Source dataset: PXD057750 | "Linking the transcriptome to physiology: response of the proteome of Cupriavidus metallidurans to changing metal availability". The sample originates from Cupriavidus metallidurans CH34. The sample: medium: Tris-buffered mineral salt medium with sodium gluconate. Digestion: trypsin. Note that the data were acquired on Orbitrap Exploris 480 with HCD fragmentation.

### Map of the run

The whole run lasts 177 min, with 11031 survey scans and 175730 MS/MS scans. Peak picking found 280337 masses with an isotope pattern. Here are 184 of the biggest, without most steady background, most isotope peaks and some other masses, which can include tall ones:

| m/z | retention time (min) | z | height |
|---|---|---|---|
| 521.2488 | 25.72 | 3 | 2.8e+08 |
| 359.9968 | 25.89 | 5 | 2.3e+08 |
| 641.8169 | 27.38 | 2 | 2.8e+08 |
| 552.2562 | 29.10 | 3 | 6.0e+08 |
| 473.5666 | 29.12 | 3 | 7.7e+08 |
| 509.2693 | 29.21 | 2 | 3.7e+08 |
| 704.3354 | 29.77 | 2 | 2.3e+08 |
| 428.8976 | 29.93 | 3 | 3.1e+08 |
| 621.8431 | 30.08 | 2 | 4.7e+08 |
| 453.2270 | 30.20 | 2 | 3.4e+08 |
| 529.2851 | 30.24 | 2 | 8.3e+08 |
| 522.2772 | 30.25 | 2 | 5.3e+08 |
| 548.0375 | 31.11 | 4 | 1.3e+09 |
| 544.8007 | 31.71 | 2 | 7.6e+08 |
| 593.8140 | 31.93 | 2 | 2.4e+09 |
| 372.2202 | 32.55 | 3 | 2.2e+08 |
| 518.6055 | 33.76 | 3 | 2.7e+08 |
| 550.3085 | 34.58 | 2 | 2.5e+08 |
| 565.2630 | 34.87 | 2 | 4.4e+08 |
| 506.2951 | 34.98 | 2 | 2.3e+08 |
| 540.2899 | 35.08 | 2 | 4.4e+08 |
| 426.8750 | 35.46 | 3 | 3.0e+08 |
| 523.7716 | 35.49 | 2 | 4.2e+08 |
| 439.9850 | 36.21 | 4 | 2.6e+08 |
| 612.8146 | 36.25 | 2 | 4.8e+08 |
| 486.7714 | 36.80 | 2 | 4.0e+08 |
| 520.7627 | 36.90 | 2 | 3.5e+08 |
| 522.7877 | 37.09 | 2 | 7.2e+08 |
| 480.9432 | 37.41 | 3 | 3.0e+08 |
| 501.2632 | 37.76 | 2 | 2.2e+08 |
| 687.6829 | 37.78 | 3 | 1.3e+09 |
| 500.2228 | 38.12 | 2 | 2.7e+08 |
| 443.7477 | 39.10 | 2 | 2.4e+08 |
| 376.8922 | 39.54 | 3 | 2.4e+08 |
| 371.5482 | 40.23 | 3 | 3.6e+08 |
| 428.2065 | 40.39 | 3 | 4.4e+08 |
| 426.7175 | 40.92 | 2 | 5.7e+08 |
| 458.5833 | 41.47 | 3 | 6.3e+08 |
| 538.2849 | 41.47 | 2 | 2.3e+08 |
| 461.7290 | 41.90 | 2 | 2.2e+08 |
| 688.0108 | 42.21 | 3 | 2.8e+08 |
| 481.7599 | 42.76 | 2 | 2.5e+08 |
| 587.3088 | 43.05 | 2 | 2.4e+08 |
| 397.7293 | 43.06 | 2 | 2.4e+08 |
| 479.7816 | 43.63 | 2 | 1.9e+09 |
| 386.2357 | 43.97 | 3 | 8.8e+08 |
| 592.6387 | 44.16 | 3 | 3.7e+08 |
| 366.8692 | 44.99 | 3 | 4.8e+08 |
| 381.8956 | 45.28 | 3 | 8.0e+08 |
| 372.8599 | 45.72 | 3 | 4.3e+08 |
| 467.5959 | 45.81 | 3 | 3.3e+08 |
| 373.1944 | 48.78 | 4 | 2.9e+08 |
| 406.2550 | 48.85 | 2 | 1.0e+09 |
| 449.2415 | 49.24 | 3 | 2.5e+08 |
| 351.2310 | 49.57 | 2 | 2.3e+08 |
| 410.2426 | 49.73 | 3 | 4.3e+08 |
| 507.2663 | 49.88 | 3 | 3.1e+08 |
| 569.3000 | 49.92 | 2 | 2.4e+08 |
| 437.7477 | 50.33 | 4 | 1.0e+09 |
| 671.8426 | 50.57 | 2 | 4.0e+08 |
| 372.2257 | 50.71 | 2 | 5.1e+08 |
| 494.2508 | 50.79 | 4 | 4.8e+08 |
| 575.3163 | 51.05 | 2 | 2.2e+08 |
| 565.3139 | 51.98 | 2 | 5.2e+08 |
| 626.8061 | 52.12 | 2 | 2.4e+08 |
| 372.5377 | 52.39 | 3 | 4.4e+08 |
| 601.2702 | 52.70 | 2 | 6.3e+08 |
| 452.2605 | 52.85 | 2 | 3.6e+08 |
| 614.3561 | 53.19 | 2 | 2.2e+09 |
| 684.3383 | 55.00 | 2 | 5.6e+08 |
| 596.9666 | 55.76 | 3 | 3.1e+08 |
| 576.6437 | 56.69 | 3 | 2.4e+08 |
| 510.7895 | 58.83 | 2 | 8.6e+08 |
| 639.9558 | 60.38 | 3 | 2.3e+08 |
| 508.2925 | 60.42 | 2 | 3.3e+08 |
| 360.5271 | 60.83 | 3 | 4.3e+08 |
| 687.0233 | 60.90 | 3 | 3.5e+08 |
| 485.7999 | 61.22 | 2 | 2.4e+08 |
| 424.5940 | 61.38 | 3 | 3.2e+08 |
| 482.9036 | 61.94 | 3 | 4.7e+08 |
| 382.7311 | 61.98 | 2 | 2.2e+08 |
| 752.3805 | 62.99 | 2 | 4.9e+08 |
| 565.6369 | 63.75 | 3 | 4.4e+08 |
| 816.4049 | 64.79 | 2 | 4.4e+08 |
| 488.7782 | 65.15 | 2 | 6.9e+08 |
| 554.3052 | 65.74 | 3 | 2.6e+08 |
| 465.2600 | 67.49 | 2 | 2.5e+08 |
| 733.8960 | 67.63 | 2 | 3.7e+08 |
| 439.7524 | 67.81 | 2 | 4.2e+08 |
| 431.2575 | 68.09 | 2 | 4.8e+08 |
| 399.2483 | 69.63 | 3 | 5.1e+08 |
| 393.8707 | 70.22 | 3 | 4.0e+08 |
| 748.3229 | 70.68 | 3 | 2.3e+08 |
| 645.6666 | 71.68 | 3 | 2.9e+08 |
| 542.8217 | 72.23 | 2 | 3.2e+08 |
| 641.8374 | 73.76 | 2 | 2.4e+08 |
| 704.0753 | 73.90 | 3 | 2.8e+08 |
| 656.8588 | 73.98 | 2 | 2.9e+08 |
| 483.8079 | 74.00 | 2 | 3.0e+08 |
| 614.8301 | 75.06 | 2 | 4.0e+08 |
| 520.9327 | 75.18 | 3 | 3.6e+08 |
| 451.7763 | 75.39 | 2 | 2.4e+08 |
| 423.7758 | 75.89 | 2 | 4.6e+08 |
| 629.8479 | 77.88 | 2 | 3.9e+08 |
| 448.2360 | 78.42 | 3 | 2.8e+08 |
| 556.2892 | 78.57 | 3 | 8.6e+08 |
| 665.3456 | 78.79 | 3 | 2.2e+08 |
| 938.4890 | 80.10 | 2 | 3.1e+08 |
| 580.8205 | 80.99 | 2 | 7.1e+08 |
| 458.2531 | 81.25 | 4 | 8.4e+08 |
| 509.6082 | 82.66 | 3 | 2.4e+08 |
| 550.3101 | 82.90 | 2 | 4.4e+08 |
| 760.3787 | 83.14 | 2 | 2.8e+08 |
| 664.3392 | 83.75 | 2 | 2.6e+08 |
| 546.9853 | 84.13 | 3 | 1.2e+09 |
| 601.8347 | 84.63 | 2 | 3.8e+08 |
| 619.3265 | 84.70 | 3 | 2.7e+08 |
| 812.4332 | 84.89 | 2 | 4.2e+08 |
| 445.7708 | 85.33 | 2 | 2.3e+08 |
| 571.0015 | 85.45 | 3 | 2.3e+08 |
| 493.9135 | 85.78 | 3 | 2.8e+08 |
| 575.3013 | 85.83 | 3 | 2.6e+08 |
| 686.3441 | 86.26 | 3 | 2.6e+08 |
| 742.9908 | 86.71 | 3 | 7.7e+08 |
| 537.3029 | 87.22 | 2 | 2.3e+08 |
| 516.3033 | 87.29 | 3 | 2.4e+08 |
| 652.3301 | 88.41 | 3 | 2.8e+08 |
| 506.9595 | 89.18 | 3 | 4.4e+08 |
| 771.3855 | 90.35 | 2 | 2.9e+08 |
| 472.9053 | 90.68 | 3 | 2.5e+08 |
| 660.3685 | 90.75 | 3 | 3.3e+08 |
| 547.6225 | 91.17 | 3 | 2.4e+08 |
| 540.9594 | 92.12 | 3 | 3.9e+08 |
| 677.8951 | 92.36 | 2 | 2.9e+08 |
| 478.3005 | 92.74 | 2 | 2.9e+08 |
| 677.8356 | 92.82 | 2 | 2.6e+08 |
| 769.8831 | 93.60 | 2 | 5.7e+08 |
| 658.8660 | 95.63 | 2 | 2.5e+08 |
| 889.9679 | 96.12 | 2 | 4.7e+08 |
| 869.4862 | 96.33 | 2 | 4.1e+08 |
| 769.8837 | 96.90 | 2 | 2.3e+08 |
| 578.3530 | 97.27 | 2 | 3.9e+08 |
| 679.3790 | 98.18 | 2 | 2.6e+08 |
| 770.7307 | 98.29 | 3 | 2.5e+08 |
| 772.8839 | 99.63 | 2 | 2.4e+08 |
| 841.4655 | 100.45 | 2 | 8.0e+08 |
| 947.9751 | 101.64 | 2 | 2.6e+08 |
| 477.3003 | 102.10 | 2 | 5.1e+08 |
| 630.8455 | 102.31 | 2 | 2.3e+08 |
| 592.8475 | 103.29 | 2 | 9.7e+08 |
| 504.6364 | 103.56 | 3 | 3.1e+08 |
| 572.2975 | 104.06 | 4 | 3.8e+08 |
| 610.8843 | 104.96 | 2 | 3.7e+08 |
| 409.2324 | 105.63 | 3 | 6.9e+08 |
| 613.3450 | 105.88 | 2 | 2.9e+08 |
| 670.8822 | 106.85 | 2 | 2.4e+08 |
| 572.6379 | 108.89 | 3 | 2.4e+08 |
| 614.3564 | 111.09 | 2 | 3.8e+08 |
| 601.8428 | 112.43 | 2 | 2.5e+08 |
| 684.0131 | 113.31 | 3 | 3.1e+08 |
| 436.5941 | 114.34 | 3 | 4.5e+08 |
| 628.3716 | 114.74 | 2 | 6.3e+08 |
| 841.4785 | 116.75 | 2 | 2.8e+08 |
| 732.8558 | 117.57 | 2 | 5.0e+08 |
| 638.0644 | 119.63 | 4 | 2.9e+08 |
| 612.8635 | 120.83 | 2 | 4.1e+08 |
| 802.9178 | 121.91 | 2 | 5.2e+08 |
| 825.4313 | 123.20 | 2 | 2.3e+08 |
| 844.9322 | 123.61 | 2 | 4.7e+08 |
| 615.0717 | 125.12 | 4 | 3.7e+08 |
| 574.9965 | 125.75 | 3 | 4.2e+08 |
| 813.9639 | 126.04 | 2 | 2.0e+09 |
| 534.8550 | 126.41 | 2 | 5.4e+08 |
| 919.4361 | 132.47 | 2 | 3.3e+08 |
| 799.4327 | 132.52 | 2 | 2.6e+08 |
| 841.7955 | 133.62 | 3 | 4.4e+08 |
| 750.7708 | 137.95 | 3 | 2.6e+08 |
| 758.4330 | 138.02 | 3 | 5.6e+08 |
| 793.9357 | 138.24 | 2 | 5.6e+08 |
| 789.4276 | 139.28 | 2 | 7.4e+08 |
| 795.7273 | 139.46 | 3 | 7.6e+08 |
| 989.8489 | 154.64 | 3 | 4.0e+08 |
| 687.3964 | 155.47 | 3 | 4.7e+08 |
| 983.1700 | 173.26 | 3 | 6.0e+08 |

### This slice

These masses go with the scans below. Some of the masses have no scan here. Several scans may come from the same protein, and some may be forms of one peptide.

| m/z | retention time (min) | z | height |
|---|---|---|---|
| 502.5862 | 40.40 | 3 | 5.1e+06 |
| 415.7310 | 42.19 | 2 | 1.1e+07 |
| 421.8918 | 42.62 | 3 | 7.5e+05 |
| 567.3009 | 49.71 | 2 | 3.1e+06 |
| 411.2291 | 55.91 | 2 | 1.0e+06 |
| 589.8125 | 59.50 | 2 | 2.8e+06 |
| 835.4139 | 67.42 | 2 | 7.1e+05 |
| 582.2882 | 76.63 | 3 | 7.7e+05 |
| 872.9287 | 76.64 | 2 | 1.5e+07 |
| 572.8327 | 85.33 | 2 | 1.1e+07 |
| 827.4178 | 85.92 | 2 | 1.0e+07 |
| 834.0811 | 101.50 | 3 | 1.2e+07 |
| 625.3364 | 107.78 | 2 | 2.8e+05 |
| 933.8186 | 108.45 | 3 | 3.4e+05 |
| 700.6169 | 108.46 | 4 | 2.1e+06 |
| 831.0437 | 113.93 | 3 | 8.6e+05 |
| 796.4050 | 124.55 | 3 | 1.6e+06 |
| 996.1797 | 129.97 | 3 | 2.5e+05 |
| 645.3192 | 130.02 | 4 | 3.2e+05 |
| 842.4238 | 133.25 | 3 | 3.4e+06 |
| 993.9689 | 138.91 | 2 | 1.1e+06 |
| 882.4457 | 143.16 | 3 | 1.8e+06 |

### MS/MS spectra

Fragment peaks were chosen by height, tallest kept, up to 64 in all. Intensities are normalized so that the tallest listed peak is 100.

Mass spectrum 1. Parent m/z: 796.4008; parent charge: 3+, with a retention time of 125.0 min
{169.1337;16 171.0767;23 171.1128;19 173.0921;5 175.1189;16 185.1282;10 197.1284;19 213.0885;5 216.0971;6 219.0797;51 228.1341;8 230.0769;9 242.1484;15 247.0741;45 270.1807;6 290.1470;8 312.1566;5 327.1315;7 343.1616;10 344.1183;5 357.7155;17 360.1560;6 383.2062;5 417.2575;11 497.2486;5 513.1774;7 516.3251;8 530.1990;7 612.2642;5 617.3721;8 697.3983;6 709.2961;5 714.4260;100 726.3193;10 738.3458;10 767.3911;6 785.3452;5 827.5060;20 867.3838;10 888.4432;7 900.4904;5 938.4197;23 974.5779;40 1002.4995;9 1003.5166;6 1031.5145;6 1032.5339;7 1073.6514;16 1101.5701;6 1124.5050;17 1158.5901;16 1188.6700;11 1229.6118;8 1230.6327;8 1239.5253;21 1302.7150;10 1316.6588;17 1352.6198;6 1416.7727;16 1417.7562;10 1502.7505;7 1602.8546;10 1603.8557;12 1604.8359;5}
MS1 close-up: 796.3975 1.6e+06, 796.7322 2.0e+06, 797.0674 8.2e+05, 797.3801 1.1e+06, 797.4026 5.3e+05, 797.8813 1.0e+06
Fragment matches: 270.1807 (b3), 767.3911 (b8-NH3), 1002.4995 (y7), 1101.5701 (y8), 1229.6118 (b12), 1316.6588 (y11), 1502.7505 (y12)
Leading candidate: GVLTAIDNTWSAGVYYRPFEK
Assignment confidence: fairly high, 90%
From: Cystathionine beta-lyase, PLP-dependent (metC, Q1LNM9)
Probable second peptide in the scan: GLALDWAEYIGDDR, charge 2, m/z 797.38; its peaks: 171.1128 (b2), 175.1189 (y1), 242.1484 (b3), 290.1470 (y2), 867.3838 (y7), 938.4197 (y8), 1124.5050 (y9), 1239.5253 (y10)

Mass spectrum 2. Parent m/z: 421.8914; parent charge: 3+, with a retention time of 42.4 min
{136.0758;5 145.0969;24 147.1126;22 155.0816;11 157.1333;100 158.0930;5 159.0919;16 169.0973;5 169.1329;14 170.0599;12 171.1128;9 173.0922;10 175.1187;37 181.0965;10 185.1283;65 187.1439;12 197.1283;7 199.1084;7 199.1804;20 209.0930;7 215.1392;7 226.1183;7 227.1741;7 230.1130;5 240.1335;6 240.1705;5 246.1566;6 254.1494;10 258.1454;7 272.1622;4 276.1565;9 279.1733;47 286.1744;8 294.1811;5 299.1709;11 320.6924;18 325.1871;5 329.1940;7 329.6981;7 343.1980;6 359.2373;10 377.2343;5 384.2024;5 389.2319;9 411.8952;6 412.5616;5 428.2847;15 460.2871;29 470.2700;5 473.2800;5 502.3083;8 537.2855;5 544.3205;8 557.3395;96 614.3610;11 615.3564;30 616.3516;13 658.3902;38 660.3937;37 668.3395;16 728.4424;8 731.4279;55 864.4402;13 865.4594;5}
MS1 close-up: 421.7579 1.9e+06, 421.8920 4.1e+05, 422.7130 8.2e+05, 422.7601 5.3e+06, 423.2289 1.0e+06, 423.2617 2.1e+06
Fragment matches: 145.0969 (a2), 155.0816 (b2-H2O), 158.0930 (y1-NH3), 173.0922 (b2), 175.1187 (y1), 230.1130 (b3), 329.1940 (y3), 384.2024 (y7 2+), 537.2855 (y5), 668.3395 (y6), 864.4402 (y8)
Leading candidate: TAGGIPVMAHPGR
Assignment confidence: fairly high, 90%
From: Metal-dependent phosphoesterase (PHP family) (Rmet_1064, Q1LPH6)

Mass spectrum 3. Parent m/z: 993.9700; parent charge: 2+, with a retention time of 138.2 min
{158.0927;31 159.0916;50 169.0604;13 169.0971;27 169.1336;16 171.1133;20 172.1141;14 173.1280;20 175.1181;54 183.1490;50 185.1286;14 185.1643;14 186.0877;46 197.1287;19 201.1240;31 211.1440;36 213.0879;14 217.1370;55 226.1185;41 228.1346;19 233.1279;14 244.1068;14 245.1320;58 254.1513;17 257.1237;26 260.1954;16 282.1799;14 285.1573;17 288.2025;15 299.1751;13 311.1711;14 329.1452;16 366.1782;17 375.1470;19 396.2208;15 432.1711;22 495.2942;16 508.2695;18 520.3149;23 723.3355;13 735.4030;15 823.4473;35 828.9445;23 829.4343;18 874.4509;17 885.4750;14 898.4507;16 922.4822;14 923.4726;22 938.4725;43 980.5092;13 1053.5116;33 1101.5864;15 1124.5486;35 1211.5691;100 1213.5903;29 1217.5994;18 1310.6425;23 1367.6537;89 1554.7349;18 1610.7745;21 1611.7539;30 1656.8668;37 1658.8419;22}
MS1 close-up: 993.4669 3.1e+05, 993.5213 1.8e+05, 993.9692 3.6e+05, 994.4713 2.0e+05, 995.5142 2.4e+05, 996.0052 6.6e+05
Fragment matches: 158.0927 (y1-NH3), 159.0916 (imm(W)), 175.1181 (y1), 217.1370 (a2), 245.1320 (b2), 288.2025 (y2), 375.1470 (int(MGW)), 432.1711 (int(MGWG)), 823.4473 (y6), 938.4725 (y7), 1053.5116 (y8), 1124.5486 (y9), 1211.5691 (y10), 1310.6425 (y11), 1367.6537 (y12), 1610.7745 (y14)
Leading candidate: MLMGWGVSADDC(+57.02)YLVLR picked at isotope +1
Assignment confidence: high, 99%
From: Cystathionine beta-lyase, PLP-dependent (metC, Q1LNM9)

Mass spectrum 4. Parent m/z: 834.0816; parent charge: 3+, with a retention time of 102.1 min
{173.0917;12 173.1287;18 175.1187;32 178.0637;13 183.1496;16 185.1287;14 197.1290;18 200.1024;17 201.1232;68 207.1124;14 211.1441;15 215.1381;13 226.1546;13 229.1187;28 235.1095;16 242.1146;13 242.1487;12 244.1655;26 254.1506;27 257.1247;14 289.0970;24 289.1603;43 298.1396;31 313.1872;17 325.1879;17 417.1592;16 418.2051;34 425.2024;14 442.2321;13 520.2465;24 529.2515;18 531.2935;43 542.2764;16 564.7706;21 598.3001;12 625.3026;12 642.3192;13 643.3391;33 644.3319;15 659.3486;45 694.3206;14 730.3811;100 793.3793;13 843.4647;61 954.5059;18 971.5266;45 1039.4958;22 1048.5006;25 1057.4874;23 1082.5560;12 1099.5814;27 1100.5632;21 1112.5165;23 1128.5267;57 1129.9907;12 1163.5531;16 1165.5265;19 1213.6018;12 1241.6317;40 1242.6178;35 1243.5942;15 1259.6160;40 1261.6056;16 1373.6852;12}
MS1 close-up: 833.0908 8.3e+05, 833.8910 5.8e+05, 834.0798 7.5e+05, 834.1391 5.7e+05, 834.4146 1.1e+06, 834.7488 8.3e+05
Fragment matches: 173.0917 (int(AT)), 175.1187 (y1), 185.1287 (int(AL)), 200.1024 (int(AQ)), 242.1487 (int(QL)), 257.1247 (int(QQ)), 289.0970 (int(C(+57.02)Q)), 289.1603 (y3), 313.1872 (int(QLA)), 418.2051 (y4), 442.2321 (int(AQIE)), 520.2465 (b10-H2O 2+), 529.2515 (b10 2+), 531.2935 (y5), 542.2764 (b5), 564.7706 (b11 2+), 625.3026 (b6-H2O), 642.3192 (y6-NH3), 659.3486 (y6), 730.3811 (y7), 843.4647 (y8), 954.5059 (y9-NH3), 971.5266 (y9), 1039.4958 (b10-H2O), 1057.4874 (b10), 1082.5560 (y10-NH3), 1099.5814 (y10), 1128.5267 (b11), 1163.5531 (b22 2+), 1241.6317 (b12), 1259.6160 (y11)
Leading candidate: YGLHATPTSEALC(+57.02)QQLAQIEGGR
Assignment confidence: high, 99%
From: Cystathionine beta-lyase, PLP-dependent (metC, Q1LNM9)

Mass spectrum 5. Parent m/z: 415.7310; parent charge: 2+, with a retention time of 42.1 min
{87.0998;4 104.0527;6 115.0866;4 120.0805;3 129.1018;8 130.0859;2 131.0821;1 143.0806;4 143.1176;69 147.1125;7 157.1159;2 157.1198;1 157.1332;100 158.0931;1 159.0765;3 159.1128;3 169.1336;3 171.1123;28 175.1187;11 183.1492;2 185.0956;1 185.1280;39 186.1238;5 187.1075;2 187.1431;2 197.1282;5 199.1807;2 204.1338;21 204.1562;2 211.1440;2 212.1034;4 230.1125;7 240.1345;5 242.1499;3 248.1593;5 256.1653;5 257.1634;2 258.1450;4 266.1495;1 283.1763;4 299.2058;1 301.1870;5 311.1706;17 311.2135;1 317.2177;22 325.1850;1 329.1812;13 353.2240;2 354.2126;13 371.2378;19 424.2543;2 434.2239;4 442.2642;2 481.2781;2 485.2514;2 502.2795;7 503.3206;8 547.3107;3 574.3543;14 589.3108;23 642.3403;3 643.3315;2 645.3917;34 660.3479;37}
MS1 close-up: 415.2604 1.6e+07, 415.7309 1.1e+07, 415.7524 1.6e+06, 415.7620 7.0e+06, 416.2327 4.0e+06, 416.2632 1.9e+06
Fragment matches: 104.0527 (imm(M)), 131.0821 (int(AS-CO)), 143.1176 (a2), 157.1332 (int(LA-CO)), 158.0931 (y1-NH3), 159.0765 (int(AS)), 169.1336 (int(PV-CO)), 171.1123 (b2), 175.1187 (y1), 185.1280 (int(LA)), 197.1282 (int(PV)), 242.1499 (b3), 257.1634 (y2-NH3), 301.1870 (a4), 311.1706 (b4-H2O), 329.1812 (b4), 354.2126 (y3-NH3), 371.2378 (y3), 485.2514 (y4-NH3), 502.2795 (y4), 589.3108 (y5), 642.3403 (y6-H2O), 660.3479 (y6)
Leading candidate: GLASMPVR
Assignment confidence: high, 99%
From: Cystathionine beta-lyase, PLP-dependent (metC, Q1LNM9)

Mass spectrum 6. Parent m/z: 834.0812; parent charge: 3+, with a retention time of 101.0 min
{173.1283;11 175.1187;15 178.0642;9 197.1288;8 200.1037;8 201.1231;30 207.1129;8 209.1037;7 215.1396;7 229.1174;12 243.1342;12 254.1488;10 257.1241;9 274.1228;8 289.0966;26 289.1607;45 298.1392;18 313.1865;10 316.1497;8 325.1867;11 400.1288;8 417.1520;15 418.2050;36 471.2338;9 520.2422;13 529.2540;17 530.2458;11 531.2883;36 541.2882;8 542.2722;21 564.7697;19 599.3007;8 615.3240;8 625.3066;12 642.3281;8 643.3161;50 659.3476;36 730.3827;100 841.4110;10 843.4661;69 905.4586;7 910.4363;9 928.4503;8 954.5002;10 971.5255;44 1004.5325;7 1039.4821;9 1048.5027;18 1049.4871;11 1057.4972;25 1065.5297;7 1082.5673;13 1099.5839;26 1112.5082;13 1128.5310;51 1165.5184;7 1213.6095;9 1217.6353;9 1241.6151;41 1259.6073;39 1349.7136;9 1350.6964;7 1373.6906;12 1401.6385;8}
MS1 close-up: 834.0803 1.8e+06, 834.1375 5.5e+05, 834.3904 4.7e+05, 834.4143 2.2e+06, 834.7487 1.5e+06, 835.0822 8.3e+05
The same precursor as scan 4. The peaks in common include scan 4's y4, y5, y6, y7, y8, y9, y10 and y11.
Fragment matches: 175.1187 (y1), 200.1037 (int(AQ)), 209.1037 (int(HA)), 215.1396 (int(IE-CO)), 243.1342 (int(IE)), 257.1241 (int(QQ)), 274.1228 (int(LC(+57.02))), 289.0966 (int(C(+57.02)Q)), 289.1607 (y3), 313.1865 (int(QLA)), 417.1520 (int(C(+57.02)QQ)), 418.2050 (y4), 471.2338 (b4), 520.2422 (b10-H2O 2+), 529.2540 (b10 2+), 531.2883 (y5), 541.2882 (y10-H2O 2+), 542.2722 (b5), 564.7697 (b11 2+), 599.3007 (int(PTSEAL)), 615.3240 (a6), 625.3066 (b6-H2O), 643.3161 (b6), 659.3476 (y6), 730.3827 (y7), 841.4110 (b8), 843.4661 (y8), 910.4363 (b9-H2O), 928.4503 (b9), 954.5002 (y9-NH3), 971.5255 (y9), 1039.4821 (b10-H2O), 1057.4972 (b10), 1082.5673 (y10-NH3), 1099.5839 (y10), 1128.5310 (b11), 1241.6151 (b12), 1259.6073 (y11), 1401.6385 (b13)
Leading candidate: YGLHATPTSEALC(+57.02)QQLAQIEGGR
Assignment confidence: high, 99%
From: Cystathionine beta-lyase, PLP-dependent (metC, Q1LNM9)

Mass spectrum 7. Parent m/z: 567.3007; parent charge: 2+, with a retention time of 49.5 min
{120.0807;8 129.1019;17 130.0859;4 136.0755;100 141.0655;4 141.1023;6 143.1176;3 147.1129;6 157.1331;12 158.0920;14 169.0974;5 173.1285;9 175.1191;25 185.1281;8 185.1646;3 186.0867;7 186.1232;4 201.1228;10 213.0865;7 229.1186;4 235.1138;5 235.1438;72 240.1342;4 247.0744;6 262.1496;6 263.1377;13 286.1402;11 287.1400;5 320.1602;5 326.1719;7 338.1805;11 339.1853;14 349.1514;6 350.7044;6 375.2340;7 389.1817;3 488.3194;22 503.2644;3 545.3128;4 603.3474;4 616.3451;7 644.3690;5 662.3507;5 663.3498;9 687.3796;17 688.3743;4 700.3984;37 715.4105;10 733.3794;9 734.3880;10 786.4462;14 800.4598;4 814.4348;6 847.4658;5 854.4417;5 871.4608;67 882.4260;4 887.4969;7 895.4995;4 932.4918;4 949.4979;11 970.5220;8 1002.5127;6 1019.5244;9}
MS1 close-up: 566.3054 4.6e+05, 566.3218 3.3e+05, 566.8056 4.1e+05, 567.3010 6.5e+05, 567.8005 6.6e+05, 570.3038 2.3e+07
Fragment matches: 136.0755 (imm(Y)), 158.0920 (y1-NH3), 173.1285 (int(IS-CO)), 175.1191 (y1), 201.1228 (int(IS)), 213.0865 (int(PD)), 229.1186 (int(DL)), 235.1438 (a2), 262.1496 (y2), 263.1377 (b2), 320.1602 (b3), 326.1719 (int(PDL)), 350.7044 (y6 2+), 375.2340 (y3), 488.3194 (y4), 603.3474 (y5), 700.3984 (y6), 814.4348 (y7), 854.4417 (b8-H2O), 871.4608 (y8), 970.5220 (y9)
Leading candidate: YVGNPDLISR
Assignment confidence: high, 99%
From: Metal-dependent phosphoesterase (PHP family) (Rmet_1064, Q1LPH6)

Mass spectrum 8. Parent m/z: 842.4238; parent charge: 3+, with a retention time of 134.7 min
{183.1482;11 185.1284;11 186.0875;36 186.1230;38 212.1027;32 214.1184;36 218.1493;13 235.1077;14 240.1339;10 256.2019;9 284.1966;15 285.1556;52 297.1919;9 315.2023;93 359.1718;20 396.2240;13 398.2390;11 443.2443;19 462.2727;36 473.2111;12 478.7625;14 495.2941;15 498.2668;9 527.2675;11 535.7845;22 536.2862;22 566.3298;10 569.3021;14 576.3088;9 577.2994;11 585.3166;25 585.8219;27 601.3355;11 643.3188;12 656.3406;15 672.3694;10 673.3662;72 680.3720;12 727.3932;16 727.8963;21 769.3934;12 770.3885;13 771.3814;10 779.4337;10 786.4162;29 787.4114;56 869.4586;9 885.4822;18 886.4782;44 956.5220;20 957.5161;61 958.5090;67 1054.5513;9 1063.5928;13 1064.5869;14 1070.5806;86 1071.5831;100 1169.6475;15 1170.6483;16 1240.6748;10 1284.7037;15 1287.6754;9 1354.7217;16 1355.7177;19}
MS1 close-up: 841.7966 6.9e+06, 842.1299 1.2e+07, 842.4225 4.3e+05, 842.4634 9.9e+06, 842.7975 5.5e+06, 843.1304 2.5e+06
Fragment matches: 495.2941 (b5-H2O), 536.2862 (y4), 771.3814 (y14-NH3 2+), 1287.6754 (b13-H2O)
Leading candidate: TIAVQPELDIAPGFDSFSTPTYR
Assignment confidence: low, 60%
From: Cystathionine beta-lyase, PLP-dependent (metC, Q1LNM9), if the peptide is right
Probable second peptide in the scan: DFKPIANVANVANVIAVNPNFPAK, charge 3, m/z 841.80; its peaks: 218.1493 (y2), 315.2023 (y3), 462.2727 (y4), 601.3355 (b5), 672.3694 (b6), 673.3662 (y6), 786.4162 (b7), 787.4114 (y7), 885.4822 (b8), 886.4782 (y8), 956.5220 (b9), 957.5161 (y9), 1240.6748 (b12)

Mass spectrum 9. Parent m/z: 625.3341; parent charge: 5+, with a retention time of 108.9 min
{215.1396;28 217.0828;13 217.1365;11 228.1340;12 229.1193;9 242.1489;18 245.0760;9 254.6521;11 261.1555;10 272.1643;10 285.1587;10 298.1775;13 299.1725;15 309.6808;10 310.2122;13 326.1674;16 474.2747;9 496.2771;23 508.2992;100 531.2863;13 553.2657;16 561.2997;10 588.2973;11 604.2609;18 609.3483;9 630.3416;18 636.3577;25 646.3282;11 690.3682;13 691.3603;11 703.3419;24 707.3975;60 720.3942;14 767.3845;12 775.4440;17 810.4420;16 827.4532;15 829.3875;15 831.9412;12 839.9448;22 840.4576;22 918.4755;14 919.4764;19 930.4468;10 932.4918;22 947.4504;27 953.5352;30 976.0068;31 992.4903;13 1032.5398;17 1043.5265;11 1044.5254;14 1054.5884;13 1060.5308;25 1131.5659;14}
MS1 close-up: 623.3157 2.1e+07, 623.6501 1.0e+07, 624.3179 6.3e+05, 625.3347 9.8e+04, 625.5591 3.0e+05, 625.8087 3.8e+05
Fragment matches: none made
Leading candidate: unidentified

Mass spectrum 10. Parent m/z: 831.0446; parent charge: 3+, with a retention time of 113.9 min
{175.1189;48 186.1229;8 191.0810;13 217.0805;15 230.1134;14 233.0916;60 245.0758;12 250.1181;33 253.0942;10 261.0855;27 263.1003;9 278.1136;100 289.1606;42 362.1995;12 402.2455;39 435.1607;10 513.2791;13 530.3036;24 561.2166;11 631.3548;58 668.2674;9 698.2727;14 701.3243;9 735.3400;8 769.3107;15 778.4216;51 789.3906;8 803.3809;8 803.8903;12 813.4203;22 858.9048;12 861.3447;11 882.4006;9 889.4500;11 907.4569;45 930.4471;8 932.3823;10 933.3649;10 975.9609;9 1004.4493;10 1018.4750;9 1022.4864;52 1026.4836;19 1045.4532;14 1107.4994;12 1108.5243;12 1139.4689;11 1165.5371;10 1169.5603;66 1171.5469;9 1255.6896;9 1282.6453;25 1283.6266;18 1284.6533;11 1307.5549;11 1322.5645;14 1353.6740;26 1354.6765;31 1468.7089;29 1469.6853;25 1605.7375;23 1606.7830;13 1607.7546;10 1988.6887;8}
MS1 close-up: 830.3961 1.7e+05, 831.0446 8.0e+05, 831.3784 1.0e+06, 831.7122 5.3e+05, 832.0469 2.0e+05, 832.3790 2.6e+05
Fragment matches: 175.1189 (y1), 217.0805 (int(TD)), 230.1134 (int(TQ)), 245.0758 (int(DE)), 250.1181 (a2), 253.0942 (int(HD)), 261.0855 (b2-NH3), 263.1003 (int(FD)), 278.1136 (b2), 289.1606 (y3), 402.2455 (y4), 513.2791 (y5-NH3), 530.3036 (y5), 561.2166 (b9-NH3 2+), 631.3548 (y6), 778.4216 (y7), 803.3809 (y14 2+), 858.9048 (y15-NH3 2+), 889.4500 (y8-H2O), 907.4569 (y8), 1022.4864 (y9), 1045.4532 (b17 2+), 1107.4994 (y19 2+), 1169.5603 (y10), 1282.6453 (y11), 1322.5645 (b11), 1353.6740 (y12), 1354.6765 (y12 M+1), 1468.7089 (y13), 1605.7375 (y14)
Leading candidate: YNYTDTQHDALFDEFTQLGGR
Assignment confidence: high, 99%
From: Metal-dependent phosphoesterase (PHP family) (Rmet_1064, Q1LPH6)

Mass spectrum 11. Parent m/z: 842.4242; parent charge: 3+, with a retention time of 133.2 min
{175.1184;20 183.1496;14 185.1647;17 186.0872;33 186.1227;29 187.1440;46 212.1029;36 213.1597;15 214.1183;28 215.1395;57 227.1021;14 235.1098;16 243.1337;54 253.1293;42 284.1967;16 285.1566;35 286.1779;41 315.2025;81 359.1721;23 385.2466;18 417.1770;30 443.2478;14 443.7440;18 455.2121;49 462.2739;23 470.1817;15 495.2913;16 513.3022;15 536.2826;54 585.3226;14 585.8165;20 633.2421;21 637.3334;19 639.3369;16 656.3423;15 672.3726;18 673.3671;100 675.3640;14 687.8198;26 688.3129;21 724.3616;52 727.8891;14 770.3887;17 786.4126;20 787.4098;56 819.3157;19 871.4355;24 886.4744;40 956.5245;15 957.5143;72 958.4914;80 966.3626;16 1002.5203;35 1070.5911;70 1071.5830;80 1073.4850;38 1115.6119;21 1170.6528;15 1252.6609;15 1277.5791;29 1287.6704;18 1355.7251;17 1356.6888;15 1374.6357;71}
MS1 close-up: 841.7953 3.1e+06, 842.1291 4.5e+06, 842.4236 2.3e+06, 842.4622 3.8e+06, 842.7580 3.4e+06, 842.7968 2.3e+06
Fragment matches: 175.1184 (y1), 187.1440 (a2), 215.1395 (b2), 284.1967 (int(IAV)), 286.1779 (b3), 385.2466 (b4), 417.1770 (int(PGFD)), 455.2121 (int(PELD)), 495.2913 (b5-H2O), 513.3022 (b5), 536.2826 (y4), 637.3334 (y5), 639.3369 (int(PELDIA)), 687.8198 (y12 2+), 724.3616 (y6), 871.4355 (y7), 1073.4850 (y9), 1277.5791 (y11), 1374.6357 (y12)
Leading candidate: TIAVQPELDIAPGFDSFSTPTYR
Assignment confidence: high, 99%
From: Cystathionine beta-lyase, PLP-dependent (metC, Q1LNM9)
Probable second peptide in the scan: DFKPIANVANVANVIAVNPNFPAK, charge 3, m/z 841.80; its peaks: 315.2025 (y3), 462.2739 (y4), 672.3726 (b6), 673.3671 (y6), 786.4126 (b7), 787.4098 (y7), 886.4744 (y8), 956.5245 (b9), 957.5143 (y9)

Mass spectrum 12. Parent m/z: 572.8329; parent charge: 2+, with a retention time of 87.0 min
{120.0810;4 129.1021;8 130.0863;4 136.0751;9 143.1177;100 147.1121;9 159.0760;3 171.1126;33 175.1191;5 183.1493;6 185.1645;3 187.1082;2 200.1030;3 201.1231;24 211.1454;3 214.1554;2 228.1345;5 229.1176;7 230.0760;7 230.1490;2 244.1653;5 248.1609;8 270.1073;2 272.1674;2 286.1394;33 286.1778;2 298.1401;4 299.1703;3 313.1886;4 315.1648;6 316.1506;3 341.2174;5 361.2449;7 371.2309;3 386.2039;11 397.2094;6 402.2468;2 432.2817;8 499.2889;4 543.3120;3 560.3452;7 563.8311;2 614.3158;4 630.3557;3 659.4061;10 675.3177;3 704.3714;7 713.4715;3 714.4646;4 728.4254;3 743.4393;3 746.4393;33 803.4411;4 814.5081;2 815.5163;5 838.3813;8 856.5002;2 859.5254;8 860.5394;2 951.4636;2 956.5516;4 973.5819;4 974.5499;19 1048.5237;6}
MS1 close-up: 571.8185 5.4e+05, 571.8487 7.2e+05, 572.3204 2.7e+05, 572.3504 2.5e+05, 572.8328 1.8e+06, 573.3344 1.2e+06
Fragment matches: 129.1021 (y1-H2O), 130.0863 (y1-NH3), 143.1177 (a2), 147.1121 (y1), 171.1126 (b2), 187.1082 (int(SV)), 200.1030 (int(QA)), 201.1231 (int(IS)), 228.1345 (int(VQ)), 229.1176 (int(ID)), 230.1490 (y2-H2O), 248.1609 (y2), 286.1394 (b3), 286.1778 (int(ALT)), 298.1401 (int(DIS-H2O)), 299.1703 (int(VQA)), 313.1886 (int(QAL)), 315.1648 (int(SVQ)), 316.1506 (int(DIS)), 361.2449 (y3), 386.2039 (int(SVQA)), 432.2817 (y4), 543.3120 (y5-NH3), 560.3452 (y5), 563.8311 (precursor-H2O 2+), 659.4061 (y6), 728.4254 (y7-H2O), 746.4393 (y7), 859.5254 (y8), 956.5516 (y9-H2O), 974.5499 (y9)
Leading candidate: GIDISVQALTK
Assignment confidence: high, 99%
From: Cystathionine beta-lyase, PLP-dependent (metC, Q1LNM9)

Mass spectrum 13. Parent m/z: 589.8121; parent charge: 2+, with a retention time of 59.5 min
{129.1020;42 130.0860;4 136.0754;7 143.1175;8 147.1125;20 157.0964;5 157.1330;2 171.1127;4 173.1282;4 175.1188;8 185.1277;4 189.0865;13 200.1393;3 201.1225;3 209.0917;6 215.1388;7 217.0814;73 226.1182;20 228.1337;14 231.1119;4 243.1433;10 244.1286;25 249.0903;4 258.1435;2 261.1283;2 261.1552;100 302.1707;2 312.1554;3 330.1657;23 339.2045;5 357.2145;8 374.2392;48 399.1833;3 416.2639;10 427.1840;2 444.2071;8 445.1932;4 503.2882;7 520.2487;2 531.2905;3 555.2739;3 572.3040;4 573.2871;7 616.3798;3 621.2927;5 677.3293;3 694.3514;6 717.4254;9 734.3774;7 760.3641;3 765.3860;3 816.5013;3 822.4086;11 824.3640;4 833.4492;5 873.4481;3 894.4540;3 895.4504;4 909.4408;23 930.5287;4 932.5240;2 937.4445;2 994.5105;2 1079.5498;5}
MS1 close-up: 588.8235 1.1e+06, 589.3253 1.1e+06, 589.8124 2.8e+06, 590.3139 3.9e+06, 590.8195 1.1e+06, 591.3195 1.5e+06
Fragment matches: 129.1020 (a2), 136.0754 (imm(Y)), 157.0964 (b2), 175.1188 (y1), 258.1435 (int(GIS)), 339.2045 (b4-H2O), 357.2145 (b4), 416.2639 (y4), 531.2905 (y5), 677.3293 (y6-NH3), 694.3514 (y6), 765.3860 (y7), 822.4086 (y8), 909.4408 (y9), 1079.5498 (y11)
Leading candidate: VGISGAYDGALR
Assignment confidence: high, 99%
From: Metal-dependent phosphoesterase (PHP family) (Rmet_1064, Q1LPH6)

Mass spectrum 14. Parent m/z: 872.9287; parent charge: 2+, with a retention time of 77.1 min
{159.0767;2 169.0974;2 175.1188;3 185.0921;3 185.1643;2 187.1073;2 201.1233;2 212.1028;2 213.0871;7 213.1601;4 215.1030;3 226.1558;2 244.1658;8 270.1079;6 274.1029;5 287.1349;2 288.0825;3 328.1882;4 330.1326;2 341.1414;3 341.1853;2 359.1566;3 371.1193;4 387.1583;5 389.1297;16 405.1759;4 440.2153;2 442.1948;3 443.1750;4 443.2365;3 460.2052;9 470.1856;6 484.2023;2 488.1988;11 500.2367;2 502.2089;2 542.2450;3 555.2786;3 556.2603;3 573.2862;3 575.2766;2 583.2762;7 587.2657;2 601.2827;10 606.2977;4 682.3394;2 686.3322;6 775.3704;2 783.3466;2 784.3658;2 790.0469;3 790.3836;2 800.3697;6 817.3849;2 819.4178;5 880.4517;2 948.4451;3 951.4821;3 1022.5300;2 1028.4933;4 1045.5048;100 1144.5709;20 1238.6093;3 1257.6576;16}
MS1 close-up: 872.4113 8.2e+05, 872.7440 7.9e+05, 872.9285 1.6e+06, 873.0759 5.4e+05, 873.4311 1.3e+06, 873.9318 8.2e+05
Fragment matches: 159.0767 (b2), 175.1188 (y1), 185.1643 (int(VL-CO)), 187.1073 (int(DV-CO)), 212.1028 (int(PN)), 213.1601 (int(VL)), 215.1030 (int(DV)), 274.1029 (b3), 288.0825 (int(GDD)), 328.1882 (int(DVL)), 371.1193 (b4-H2O), 389.1297 (b4), 440.2153 (int(VPEN)), 443.2365 (y4), 460.2052 (a5), 470.1856 (b5-H2O), 488.1988 (b5), 573.2862 (a6), 583.2762 (b6-H2O), 601.2827 (b6), 606.2977 (y5), 682.3394 (b7-H2O), 819.4178 (y7), 948.4451 (y8), 1045.5048 (y9), 1144.5709 (y10), 1257.6576 (y11)
Leading candidate: TGDDVLVPENVYGPNR
Assignment confidence: high, 99%
From: Cystathionine beta-lyase, PLP-dependent (metC, Q1LNM9)

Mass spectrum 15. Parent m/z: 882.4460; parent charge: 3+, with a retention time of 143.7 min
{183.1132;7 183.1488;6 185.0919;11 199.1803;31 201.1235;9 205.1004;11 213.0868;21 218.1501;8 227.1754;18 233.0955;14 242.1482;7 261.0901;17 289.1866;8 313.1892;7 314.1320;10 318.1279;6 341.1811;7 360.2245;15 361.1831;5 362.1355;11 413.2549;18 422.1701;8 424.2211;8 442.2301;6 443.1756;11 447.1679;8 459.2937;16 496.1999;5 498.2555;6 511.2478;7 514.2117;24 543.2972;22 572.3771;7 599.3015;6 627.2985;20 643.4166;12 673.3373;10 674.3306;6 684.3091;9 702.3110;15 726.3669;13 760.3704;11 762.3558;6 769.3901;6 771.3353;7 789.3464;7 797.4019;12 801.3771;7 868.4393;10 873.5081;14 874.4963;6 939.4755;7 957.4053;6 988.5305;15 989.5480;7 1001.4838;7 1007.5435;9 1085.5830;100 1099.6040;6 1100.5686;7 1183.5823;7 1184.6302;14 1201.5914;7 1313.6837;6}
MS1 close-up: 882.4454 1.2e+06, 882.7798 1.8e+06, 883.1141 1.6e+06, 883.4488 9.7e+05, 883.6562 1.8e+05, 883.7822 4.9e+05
Fragment matches: 185.0919 (int(SP)), 199.1803 (a2), 201.1235 (y2-NH3), 205.1004 (int(TM-CO)), 213.0868 (int(PD)), 218.1501 (y2), 227.1754 (b2), 233.0955 (int(TM)), 242.1482 (int(VAA)), 261.0901 (int(ME)), 289.1866 (y3), 313.1892 (int(VAAA)), 314.1320 (int(ESP)), 318.1279 (int(WM)), 341.1811 (int(PGSV)), 360.2245 (y4), 362.1355 (int(TME)), 413.2549 (b3), 442.2301 (int(PGSVT)), 443.1756 (int(PDTE)), 447.1679 (int(WME)), 459.2937 (y5), 514.2117 (int(PDTEA)), 543.2972 (y11 2+), 572.3771 (y6), 627.2985 (int(PDTEAI)), 643.4166 (y7), 673.3373 (b5), 760.3704 (b6), 873.5081 (y9), 988.5305 (y10), 1001.4838 (b9), 1085.5830 (y11), 1183.5823 (b11-H2O), 1201.5914 (b11), 1313.6837 (y13)
Leading candidate: LIWMESPGSVTMEVPDTEAIVAAAK
Assignment confidence: high, 99%
From: Cystathionine beta-lyase, PLP-dependent (metC, Q1LNM9)

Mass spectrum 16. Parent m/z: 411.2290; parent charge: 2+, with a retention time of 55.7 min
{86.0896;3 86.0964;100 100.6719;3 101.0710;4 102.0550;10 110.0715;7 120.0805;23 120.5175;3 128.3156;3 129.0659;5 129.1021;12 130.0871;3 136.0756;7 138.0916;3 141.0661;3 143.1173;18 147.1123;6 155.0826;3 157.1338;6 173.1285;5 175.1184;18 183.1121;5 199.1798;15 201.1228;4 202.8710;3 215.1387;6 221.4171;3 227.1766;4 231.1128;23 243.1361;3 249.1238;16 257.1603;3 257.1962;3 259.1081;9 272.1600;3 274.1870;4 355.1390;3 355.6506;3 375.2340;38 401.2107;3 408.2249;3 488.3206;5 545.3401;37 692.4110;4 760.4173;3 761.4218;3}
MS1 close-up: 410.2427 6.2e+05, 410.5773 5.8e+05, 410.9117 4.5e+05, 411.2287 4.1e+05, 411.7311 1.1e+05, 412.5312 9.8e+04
Fragment matches: 86.0964 (imm(L/I)), 102.0550 (a1), 120.0805 (imm(F)), 173.1285 (int(TV-CO)), 175.1184 (y1), 183.1121 (int(TV-H2O)), 201.1228 (int(TV)), 215.1387 (int(IT)), 249.1238 (a2), 257.1603 (y2-NH3), 259.1081 (b2-H2O), 272.1600 (int(GIT)), 274.1870 (y2), 375.2340 (y3), 488.3206 (y4), 545.3401 (y5), 692.4110 (y6)
Leading candidate: EFGITVR
Assignment confidence: high, 99%
From: Cystathionine beta-lyase, PLP-dependent (metC, Q1LNM9)

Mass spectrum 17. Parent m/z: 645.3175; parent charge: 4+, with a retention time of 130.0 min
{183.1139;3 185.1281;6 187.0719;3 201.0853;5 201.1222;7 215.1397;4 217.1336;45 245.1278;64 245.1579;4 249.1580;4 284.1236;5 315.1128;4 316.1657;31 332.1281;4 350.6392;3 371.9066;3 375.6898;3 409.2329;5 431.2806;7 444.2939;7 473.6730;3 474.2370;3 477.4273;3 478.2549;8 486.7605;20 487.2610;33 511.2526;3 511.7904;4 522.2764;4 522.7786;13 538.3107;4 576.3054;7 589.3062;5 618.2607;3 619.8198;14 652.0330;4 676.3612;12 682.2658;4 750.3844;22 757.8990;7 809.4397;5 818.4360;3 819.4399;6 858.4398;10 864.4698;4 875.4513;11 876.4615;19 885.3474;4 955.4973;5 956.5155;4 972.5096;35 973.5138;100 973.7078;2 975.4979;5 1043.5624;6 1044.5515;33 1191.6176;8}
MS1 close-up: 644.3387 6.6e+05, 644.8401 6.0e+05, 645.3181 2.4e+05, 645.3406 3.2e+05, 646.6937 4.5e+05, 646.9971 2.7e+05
Fragment matches: 315.1128 (b3-H2O), 409.2329 (y3), 511.7904 (y9 2+), 576.3054 (y10 2+), 618.2607 (b6), 619.8198 (y11 2+), 676.3612 (y12 2+), 757.8990 (y13 2+), 809.4397 (y7), 972.5096 (y17-NH3 2+)
Leading candidate: C(+57.02)ATIGDVFAEYLSEGRPGFVPHR
Assignment confidence: fairly high, 90%
From: Metal-dependent phosphoesterase (PHP family) (Rmet_1064, Q1LPH6)

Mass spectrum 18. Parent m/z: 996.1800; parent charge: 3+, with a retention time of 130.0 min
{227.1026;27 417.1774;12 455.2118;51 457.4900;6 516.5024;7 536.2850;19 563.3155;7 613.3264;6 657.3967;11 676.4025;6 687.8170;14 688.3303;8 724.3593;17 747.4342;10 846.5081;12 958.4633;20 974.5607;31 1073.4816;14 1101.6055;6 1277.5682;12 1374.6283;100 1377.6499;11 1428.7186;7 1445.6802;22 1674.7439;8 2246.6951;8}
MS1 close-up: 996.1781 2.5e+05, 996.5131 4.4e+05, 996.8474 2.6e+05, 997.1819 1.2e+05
Fragment matches: 227.1026 (int(PE)), 417.1774 (int(PGFD)), 455.2118 (int(PELD)), 536.2850 (y4), 563.3155 (b4), 676.4025 (b5), 687.8170 (y12 2+), 724.3593 (y6), 747.4342 (b6), 846.5081 (b7), 958.4633 (y8), 974.5607 (b8), 1073.4816 (y9), 1277.5682 (y11), 1374.6283 (y12), 1445.6802 (y13)
Leading candidate: (+57.02)-YIKTIAVQPELDIAPGFDSFSTPTYR
Assignment confidence: very low, 25%
Competing matches: YIK(+57.02)TIAVQPELDIAPGFDSFSTPTYR [very low, 15%]
The doubt is over which residue is modified.
From: Cystathionine beta-lyase, PLP-dependent (metC, Q1LNM9), if the peptide is right

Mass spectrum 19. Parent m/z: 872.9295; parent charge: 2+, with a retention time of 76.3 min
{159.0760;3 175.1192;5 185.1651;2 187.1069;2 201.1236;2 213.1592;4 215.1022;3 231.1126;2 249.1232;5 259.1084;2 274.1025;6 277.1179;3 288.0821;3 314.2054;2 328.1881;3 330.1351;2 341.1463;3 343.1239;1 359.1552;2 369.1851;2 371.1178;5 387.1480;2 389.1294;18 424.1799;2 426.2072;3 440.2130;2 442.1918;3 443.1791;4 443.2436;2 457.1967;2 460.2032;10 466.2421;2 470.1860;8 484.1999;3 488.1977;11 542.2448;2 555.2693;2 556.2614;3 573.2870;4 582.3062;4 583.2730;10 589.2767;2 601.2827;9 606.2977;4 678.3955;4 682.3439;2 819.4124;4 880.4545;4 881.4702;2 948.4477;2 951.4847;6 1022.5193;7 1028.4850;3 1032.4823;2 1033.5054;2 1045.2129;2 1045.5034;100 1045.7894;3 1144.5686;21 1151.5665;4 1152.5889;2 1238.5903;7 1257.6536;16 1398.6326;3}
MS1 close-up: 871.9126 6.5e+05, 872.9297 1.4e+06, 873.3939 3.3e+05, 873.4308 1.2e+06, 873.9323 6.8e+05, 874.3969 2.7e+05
Same precursor as scan 14. Recurring here: scan 14's b6, y1, y5, y7, y8, y9, y10 and y11.
Fragment matches: 159.0760 (b2), 175.1192 (y1), 185.1651 (int(VL-CO)), 187.1069 (int(DV-CO)), 213.1592 (int(VL)), 215.1022 (int(DV)), 274.1025 (b3), 288.0821 (int(GDD)), 328.1881 (int(DVL)), 341.1463 (int(PEN)), 369.1851 (y3-NH3), 371.1178 (b4-H2O), 387.1480 (int(GDDV)), 389.1294 (b4), 426.2072 (y4-NH3), 440.2130 (int(VPEN)), 460.2032 (a5), 470.1860 (b5-H2O), 488.1977 (b5), 573.2870 (a6), 583.2730 (b6-H2O), 589.2767 (y5-NH3), 601.2827 (b6), 606.2977 (y5), 682.3439 (b7-H2O), 819.4124 (y7), 948.4477 (y8), 1028.4850 (y9-NH3), 1045.5034 (y9), 1144.5686 (y10), 1257.6536 (y11)
Leading candidate: TGDDVLVPENVYGPNR
Assignment confidence: high, 99%
From: Cystathionine beta-lyase, PLP-dependent (metC, Q1LNM9)
Probable second peptide in the scan: EFAC(+57.02)SEAASDVIYGAR, charge 2, m/z 873.39; its peaks: 277.1179 (b2), 466.2421 (y4), 678.3955 (y6), 880.4545 (y8), 951.4847 (y9), 1022.5193 (y10), 1151.5665 (y11), 1238.5903 (y12), 1398.6326 (y13)

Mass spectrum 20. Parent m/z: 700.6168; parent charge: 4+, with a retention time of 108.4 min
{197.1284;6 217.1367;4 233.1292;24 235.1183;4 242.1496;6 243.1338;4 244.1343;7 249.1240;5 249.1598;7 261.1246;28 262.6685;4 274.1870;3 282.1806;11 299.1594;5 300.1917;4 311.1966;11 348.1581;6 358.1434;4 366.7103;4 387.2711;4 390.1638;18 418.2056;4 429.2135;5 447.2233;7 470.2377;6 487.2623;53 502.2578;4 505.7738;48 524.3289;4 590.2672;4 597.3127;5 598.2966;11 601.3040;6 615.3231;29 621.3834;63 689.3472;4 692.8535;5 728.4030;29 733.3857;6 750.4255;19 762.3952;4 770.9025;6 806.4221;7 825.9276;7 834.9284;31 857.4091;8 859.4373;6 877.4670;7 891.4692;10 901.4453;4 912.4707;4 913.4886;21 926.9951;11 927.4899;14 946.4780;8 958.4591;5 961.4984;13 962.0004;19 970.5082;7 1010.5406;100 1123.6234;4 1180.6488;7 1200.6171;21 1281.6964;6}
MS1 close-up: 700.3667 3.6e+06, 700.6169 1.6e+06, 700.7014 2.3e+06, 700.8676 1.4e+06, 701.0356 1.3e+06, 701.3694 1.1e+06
Fragment matches: 242.1496 (int(AGI)), 244.1343 (y4 2+), 249.1240 (a2), 299.1594 (y5-H2O 2+), 429.2135 (b4-H2O), 447.2233 (b4), 470.2377 (y4-NH3), 487.2623 (y4), 597.3127 (y5-H2O), 598.2966 (y5-NH3), 615.3231 (y5), 692.8535 (b12 2+), 728.4030 (y6), 733.3857 (b13-H2O 2+), 762.3952 (b14-NH3 2+), 770.9025 (b14 2+), 806.4221 (b15 2+), 825.9276 (b16-H2O 2+), 834.9284 (b16 2+), 859.4373 (y7), 891.4692 (b17 2+), 926.9951 (b18 2+), 927.4899 (b18 2+ M+1), 946.4780 (y8), 961.4984 (b19-H2O 2+), 962.0004 (b19-NH3 2+), 970.5082 (b19 2+), 1200.6171 (b10)
Leading candidate: EFGITVRPYHPSVGAGIASMIQPNTR picked at isotope +1
Assignment confidence: fairly high, 90%
From: Cystathionine beta-lyase, PLP-dependent (metC, Q1LNM9)

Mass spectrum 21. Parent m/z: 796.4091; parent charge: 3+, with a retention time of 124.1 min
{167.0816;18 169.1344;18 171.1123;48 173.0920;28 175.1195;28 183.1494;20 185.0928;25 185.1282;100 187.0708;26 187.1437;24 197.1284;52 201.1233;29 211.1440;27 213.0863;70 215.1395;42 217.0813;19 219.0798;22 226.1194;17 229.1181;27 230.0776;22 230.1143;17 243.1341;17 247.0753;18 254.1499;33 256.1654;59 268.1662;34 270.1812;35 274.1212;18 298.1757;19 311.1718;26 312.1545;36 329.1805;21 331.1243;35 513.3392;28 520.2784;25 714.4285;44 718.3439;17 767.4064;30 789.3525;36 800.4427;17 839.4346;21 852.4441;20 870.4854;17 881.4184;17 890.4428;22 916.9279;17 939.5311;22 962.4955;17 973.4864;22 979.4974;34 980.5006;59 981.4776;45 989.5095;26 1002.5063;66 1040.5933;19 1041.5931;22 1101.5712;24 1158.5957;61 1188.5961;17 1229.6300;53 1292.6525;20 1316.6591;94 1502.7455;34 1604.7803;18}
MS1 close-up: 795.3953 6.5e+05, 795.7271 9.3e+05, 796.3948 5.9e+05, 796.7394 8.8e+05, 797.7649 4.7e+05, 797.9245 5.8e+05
Same precursor as scan 1. Recurring here: scan 1's b3, b12, y7, y8, y11 and y12.
Fragment matches: 270.1812 (b3), 331.1243 (int(DNT)), 520.2784 (y4), 767.4064 (b8-NH3), 839.4346 (y6), 916.9279 (y15 2+), 973.4864 (y16 2+), 1002.5063 (y7), 1101.5712 (y8), 1158.5957 (b11), 1229.6300 (b12), 1316.6591 (y11), 1502.7455 (y12)
Leading candidate: GVLTAIDNTWSAGVYYRPFEK
Assignment confidence: high, 98%
From: Cystathionine beta-lyase, PLP-dependent (metC, Q1LNM9)

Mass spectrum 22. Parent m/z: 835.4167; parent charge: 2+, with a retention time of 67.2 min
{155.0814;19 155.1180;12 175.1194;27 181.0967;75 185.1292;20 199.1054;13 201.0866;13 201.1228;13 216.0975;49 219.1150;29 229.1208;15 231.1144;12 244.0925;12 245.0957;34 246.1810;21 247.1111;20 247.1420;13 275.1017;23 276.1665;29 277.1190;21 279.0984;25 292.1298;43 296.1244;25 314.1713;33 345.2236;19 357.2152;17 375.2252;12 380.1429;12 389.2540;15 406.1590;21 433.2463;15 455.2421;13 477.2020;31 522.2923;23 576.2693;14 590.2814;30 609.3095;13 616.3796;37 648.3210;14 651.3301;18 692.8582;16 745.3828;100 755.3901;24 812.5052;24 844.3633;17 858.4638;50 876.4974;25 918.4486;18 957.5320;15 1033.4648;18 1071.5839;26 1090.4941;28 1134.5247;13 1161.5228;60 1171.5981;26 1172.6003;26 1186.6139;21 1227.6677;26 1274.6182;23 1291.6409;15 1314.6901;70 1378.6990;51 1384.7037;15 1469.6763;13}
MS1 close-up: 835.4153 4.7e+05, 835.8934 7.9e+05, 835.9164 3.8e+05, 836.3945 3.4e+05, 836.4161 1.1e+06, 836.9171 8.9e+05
Fragment matches: 175.1194 (y1), 275.1017 (b2-NH3), 276.1665 (y2), 292.1298 (b2), 389.2540 (y3), 609.3095 (y12-NH3 2+), 616.3796 (y6), 812.5052 (y8-CH4SO), 876.4974 (y8), 1227.6677 (y13-CH4SO), 1378.6990 (y14)
Leading candidate: YQSGGSDVLM(+15.99)GAVITR
Assignment confidence: fairly high, 90%
From: Cystathionine beta-lyase, PLP-dependent (metC, Q1LNM9)

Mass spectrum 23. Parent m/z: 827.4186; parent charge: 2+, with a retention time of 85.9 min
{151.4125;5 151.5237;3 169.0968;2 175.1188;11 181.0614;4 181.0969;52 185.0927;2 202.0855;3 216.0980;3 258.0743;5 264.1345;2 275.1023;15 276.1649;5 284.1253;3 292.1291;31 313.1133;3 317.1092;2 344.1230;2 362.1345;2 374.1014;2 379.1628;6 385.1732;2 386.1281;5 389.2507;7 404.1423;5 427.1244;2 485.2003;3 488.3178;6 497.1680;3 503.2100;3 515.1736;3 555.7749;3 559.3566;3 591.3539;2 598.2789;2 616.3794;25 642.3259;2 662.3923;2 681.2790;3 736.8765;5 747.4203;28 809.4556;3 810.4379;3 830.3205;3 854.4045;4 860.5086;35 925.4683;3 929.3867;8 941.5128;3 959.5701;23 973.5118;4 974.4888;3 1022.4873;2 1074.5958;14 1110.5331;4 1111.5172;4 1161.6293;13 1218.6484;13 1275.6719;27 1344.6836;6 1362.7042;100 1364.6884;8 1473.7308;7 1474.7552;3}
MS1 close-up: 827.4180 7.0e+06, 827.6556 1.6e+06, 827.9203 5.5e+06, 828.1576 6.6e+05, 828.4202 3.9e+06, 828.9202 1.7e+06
Against scan 22, the neutral mass is about 16.00 Da lighter. Shared peaks include scan 22's b2, y1, y2, y3 and y6. Moved by the same mass: that scan's y8 to 860.5086, y14 to 1362.7042.
Fragment matches: 175.1188 (y1), 216.0980 (int(QS)), 264.1345 (a2), 275.1023 (b2-NH3), 276.1649 (y2), 292.1291 (b2), 317.1092 (int(GGSD)), 362.1345 (b3-NH3), 379.1628 (b3), 389.2507 (y3), 488.3178 (y4), 559.3566 (y5), 616.3794 (y6), 736.8765 (y15-H2O 2+), 747.4203 (y7), 860.5086 (y8), 959.5701 (y9), 1074.5958 (y10), 1161.6293 (y11), 1218.6484 (y12), 1275.6719 (y13), 1344.6836 (y14-H2O), 1362.7042 (y14), 1473.7308 (y15-NH3)
Leading candidate: YQSGGSDVLMGAVITR
Assignment confidence: high, 99%
From: Cystathionine beta-lyase, PLP-dependent (metC, Q1LNM9)
Probable second peptide in the scan: VPGETNTDDLSPAPDATTRPDIPM(+15.99)HALAM(+15.99)LK, charge 4, m/z 827.40; its peaks: 591.3539 (y5), 598.2789 (b6), 662.3923 (y6), 929.3867 (b9)

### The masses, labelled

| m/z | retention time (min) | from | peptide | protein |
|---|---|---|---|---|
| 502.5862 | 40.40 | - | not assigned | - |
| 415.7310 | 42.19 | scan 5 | GLASMPVR | metC |
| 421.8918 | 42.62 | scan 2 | TAGGIPVMAHPGR | Metal-dependent phosphoesterase (PHP family) (Q1LPH6) |
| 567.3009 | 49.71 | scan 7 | YVGNPDLISR | Metal-dependent phosphoesterase (PHP family) (Q1LPH6) |
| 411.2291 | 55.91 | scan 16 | EFGITVR | metC |
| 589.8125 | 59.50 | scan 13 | VGISGAYDGALR | Metal-dependent phosphoesterase (PHP family) (Q1LPH6) |
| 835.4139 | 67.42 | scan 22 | YQSGGSDVLM(+15.99)GAVITR | metC |
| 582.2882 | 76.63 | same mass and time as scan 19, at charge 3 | TGDDVLVPENVYGPNR | metC |
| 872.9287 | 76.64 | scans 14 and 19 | TGDDVLVPENVYGPNR | metC |
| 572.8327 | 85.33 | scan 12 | GIDISVQALTK | metC |
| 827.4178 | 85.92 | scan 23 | YQSGGSDVLMGAVITR | metC |
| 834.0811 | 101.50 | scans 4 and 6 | YGLHATPTSEALC(+57.02)QQLAQIEGGR | metC |
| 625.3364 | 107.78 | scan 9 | not assigned | - |
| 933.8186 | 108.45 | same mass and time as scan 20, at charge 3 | EFGITVRPYHPSVGAGIASMIQPNTR picked at isotope +1 | metC |
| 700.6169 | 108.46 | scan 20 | EFGITVRPYHPSVGAGIASMIQPNTR picked at isotope +1 | metC |
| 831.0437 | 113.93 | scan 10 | YNYTDTQHDALFDEFTQLGGR | Metal-dependent phosphoesterase (PHP family) (Q1LPH6) |
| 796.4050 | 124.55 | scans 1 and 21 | GVLTAIDNTWSAGVYYRPFEK | metC |
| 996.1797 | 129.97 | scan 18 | (+57.02)-YIKTIAVQPELDIAPGFDSFSTPTYR (only a guess) | metC, if the peptide is right |
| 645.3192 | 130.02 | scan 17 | C(+57.02)ATIGDVFAEYLSEGRPGFVPHR | Metal-dependent phosphoesterase (PHP family) (Q1LPH6) |
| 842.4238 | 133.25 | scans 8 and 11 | TIAVQPELDIAPGFDSFSTPTYR | metC |
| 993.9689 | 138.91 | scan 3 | MLMGWGVSADDC(+57.02)YLVLR picked at isotope +1 | metC |
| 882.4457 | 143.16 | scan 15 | LIWMESPGSVTMEVPDTEAIVAAAK | metC |

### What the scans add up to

- Scans 1, 3, 4, 5, 6, 11, 12, 14, 15, 16, 19, 20, 21, 22 and 23: 11 peptides of Cystathionine beta-lyase, PLP-dependent (metC, Q1LNM9). These scans cover residues 12-34, 59-81, 103-118, 127-177, 180-227 and 240-264 of its 400 residues. Scans 8 and 18 may belong here too.
- Scans 2, 7, 10, 13 and 17: 5 peptides of Metal-dependent phosphoesterase (PHP family) (Rmet_1064, Q1LPH6). These scans cover residues 159-180, 193-215 and 228-261 of its 322 residues.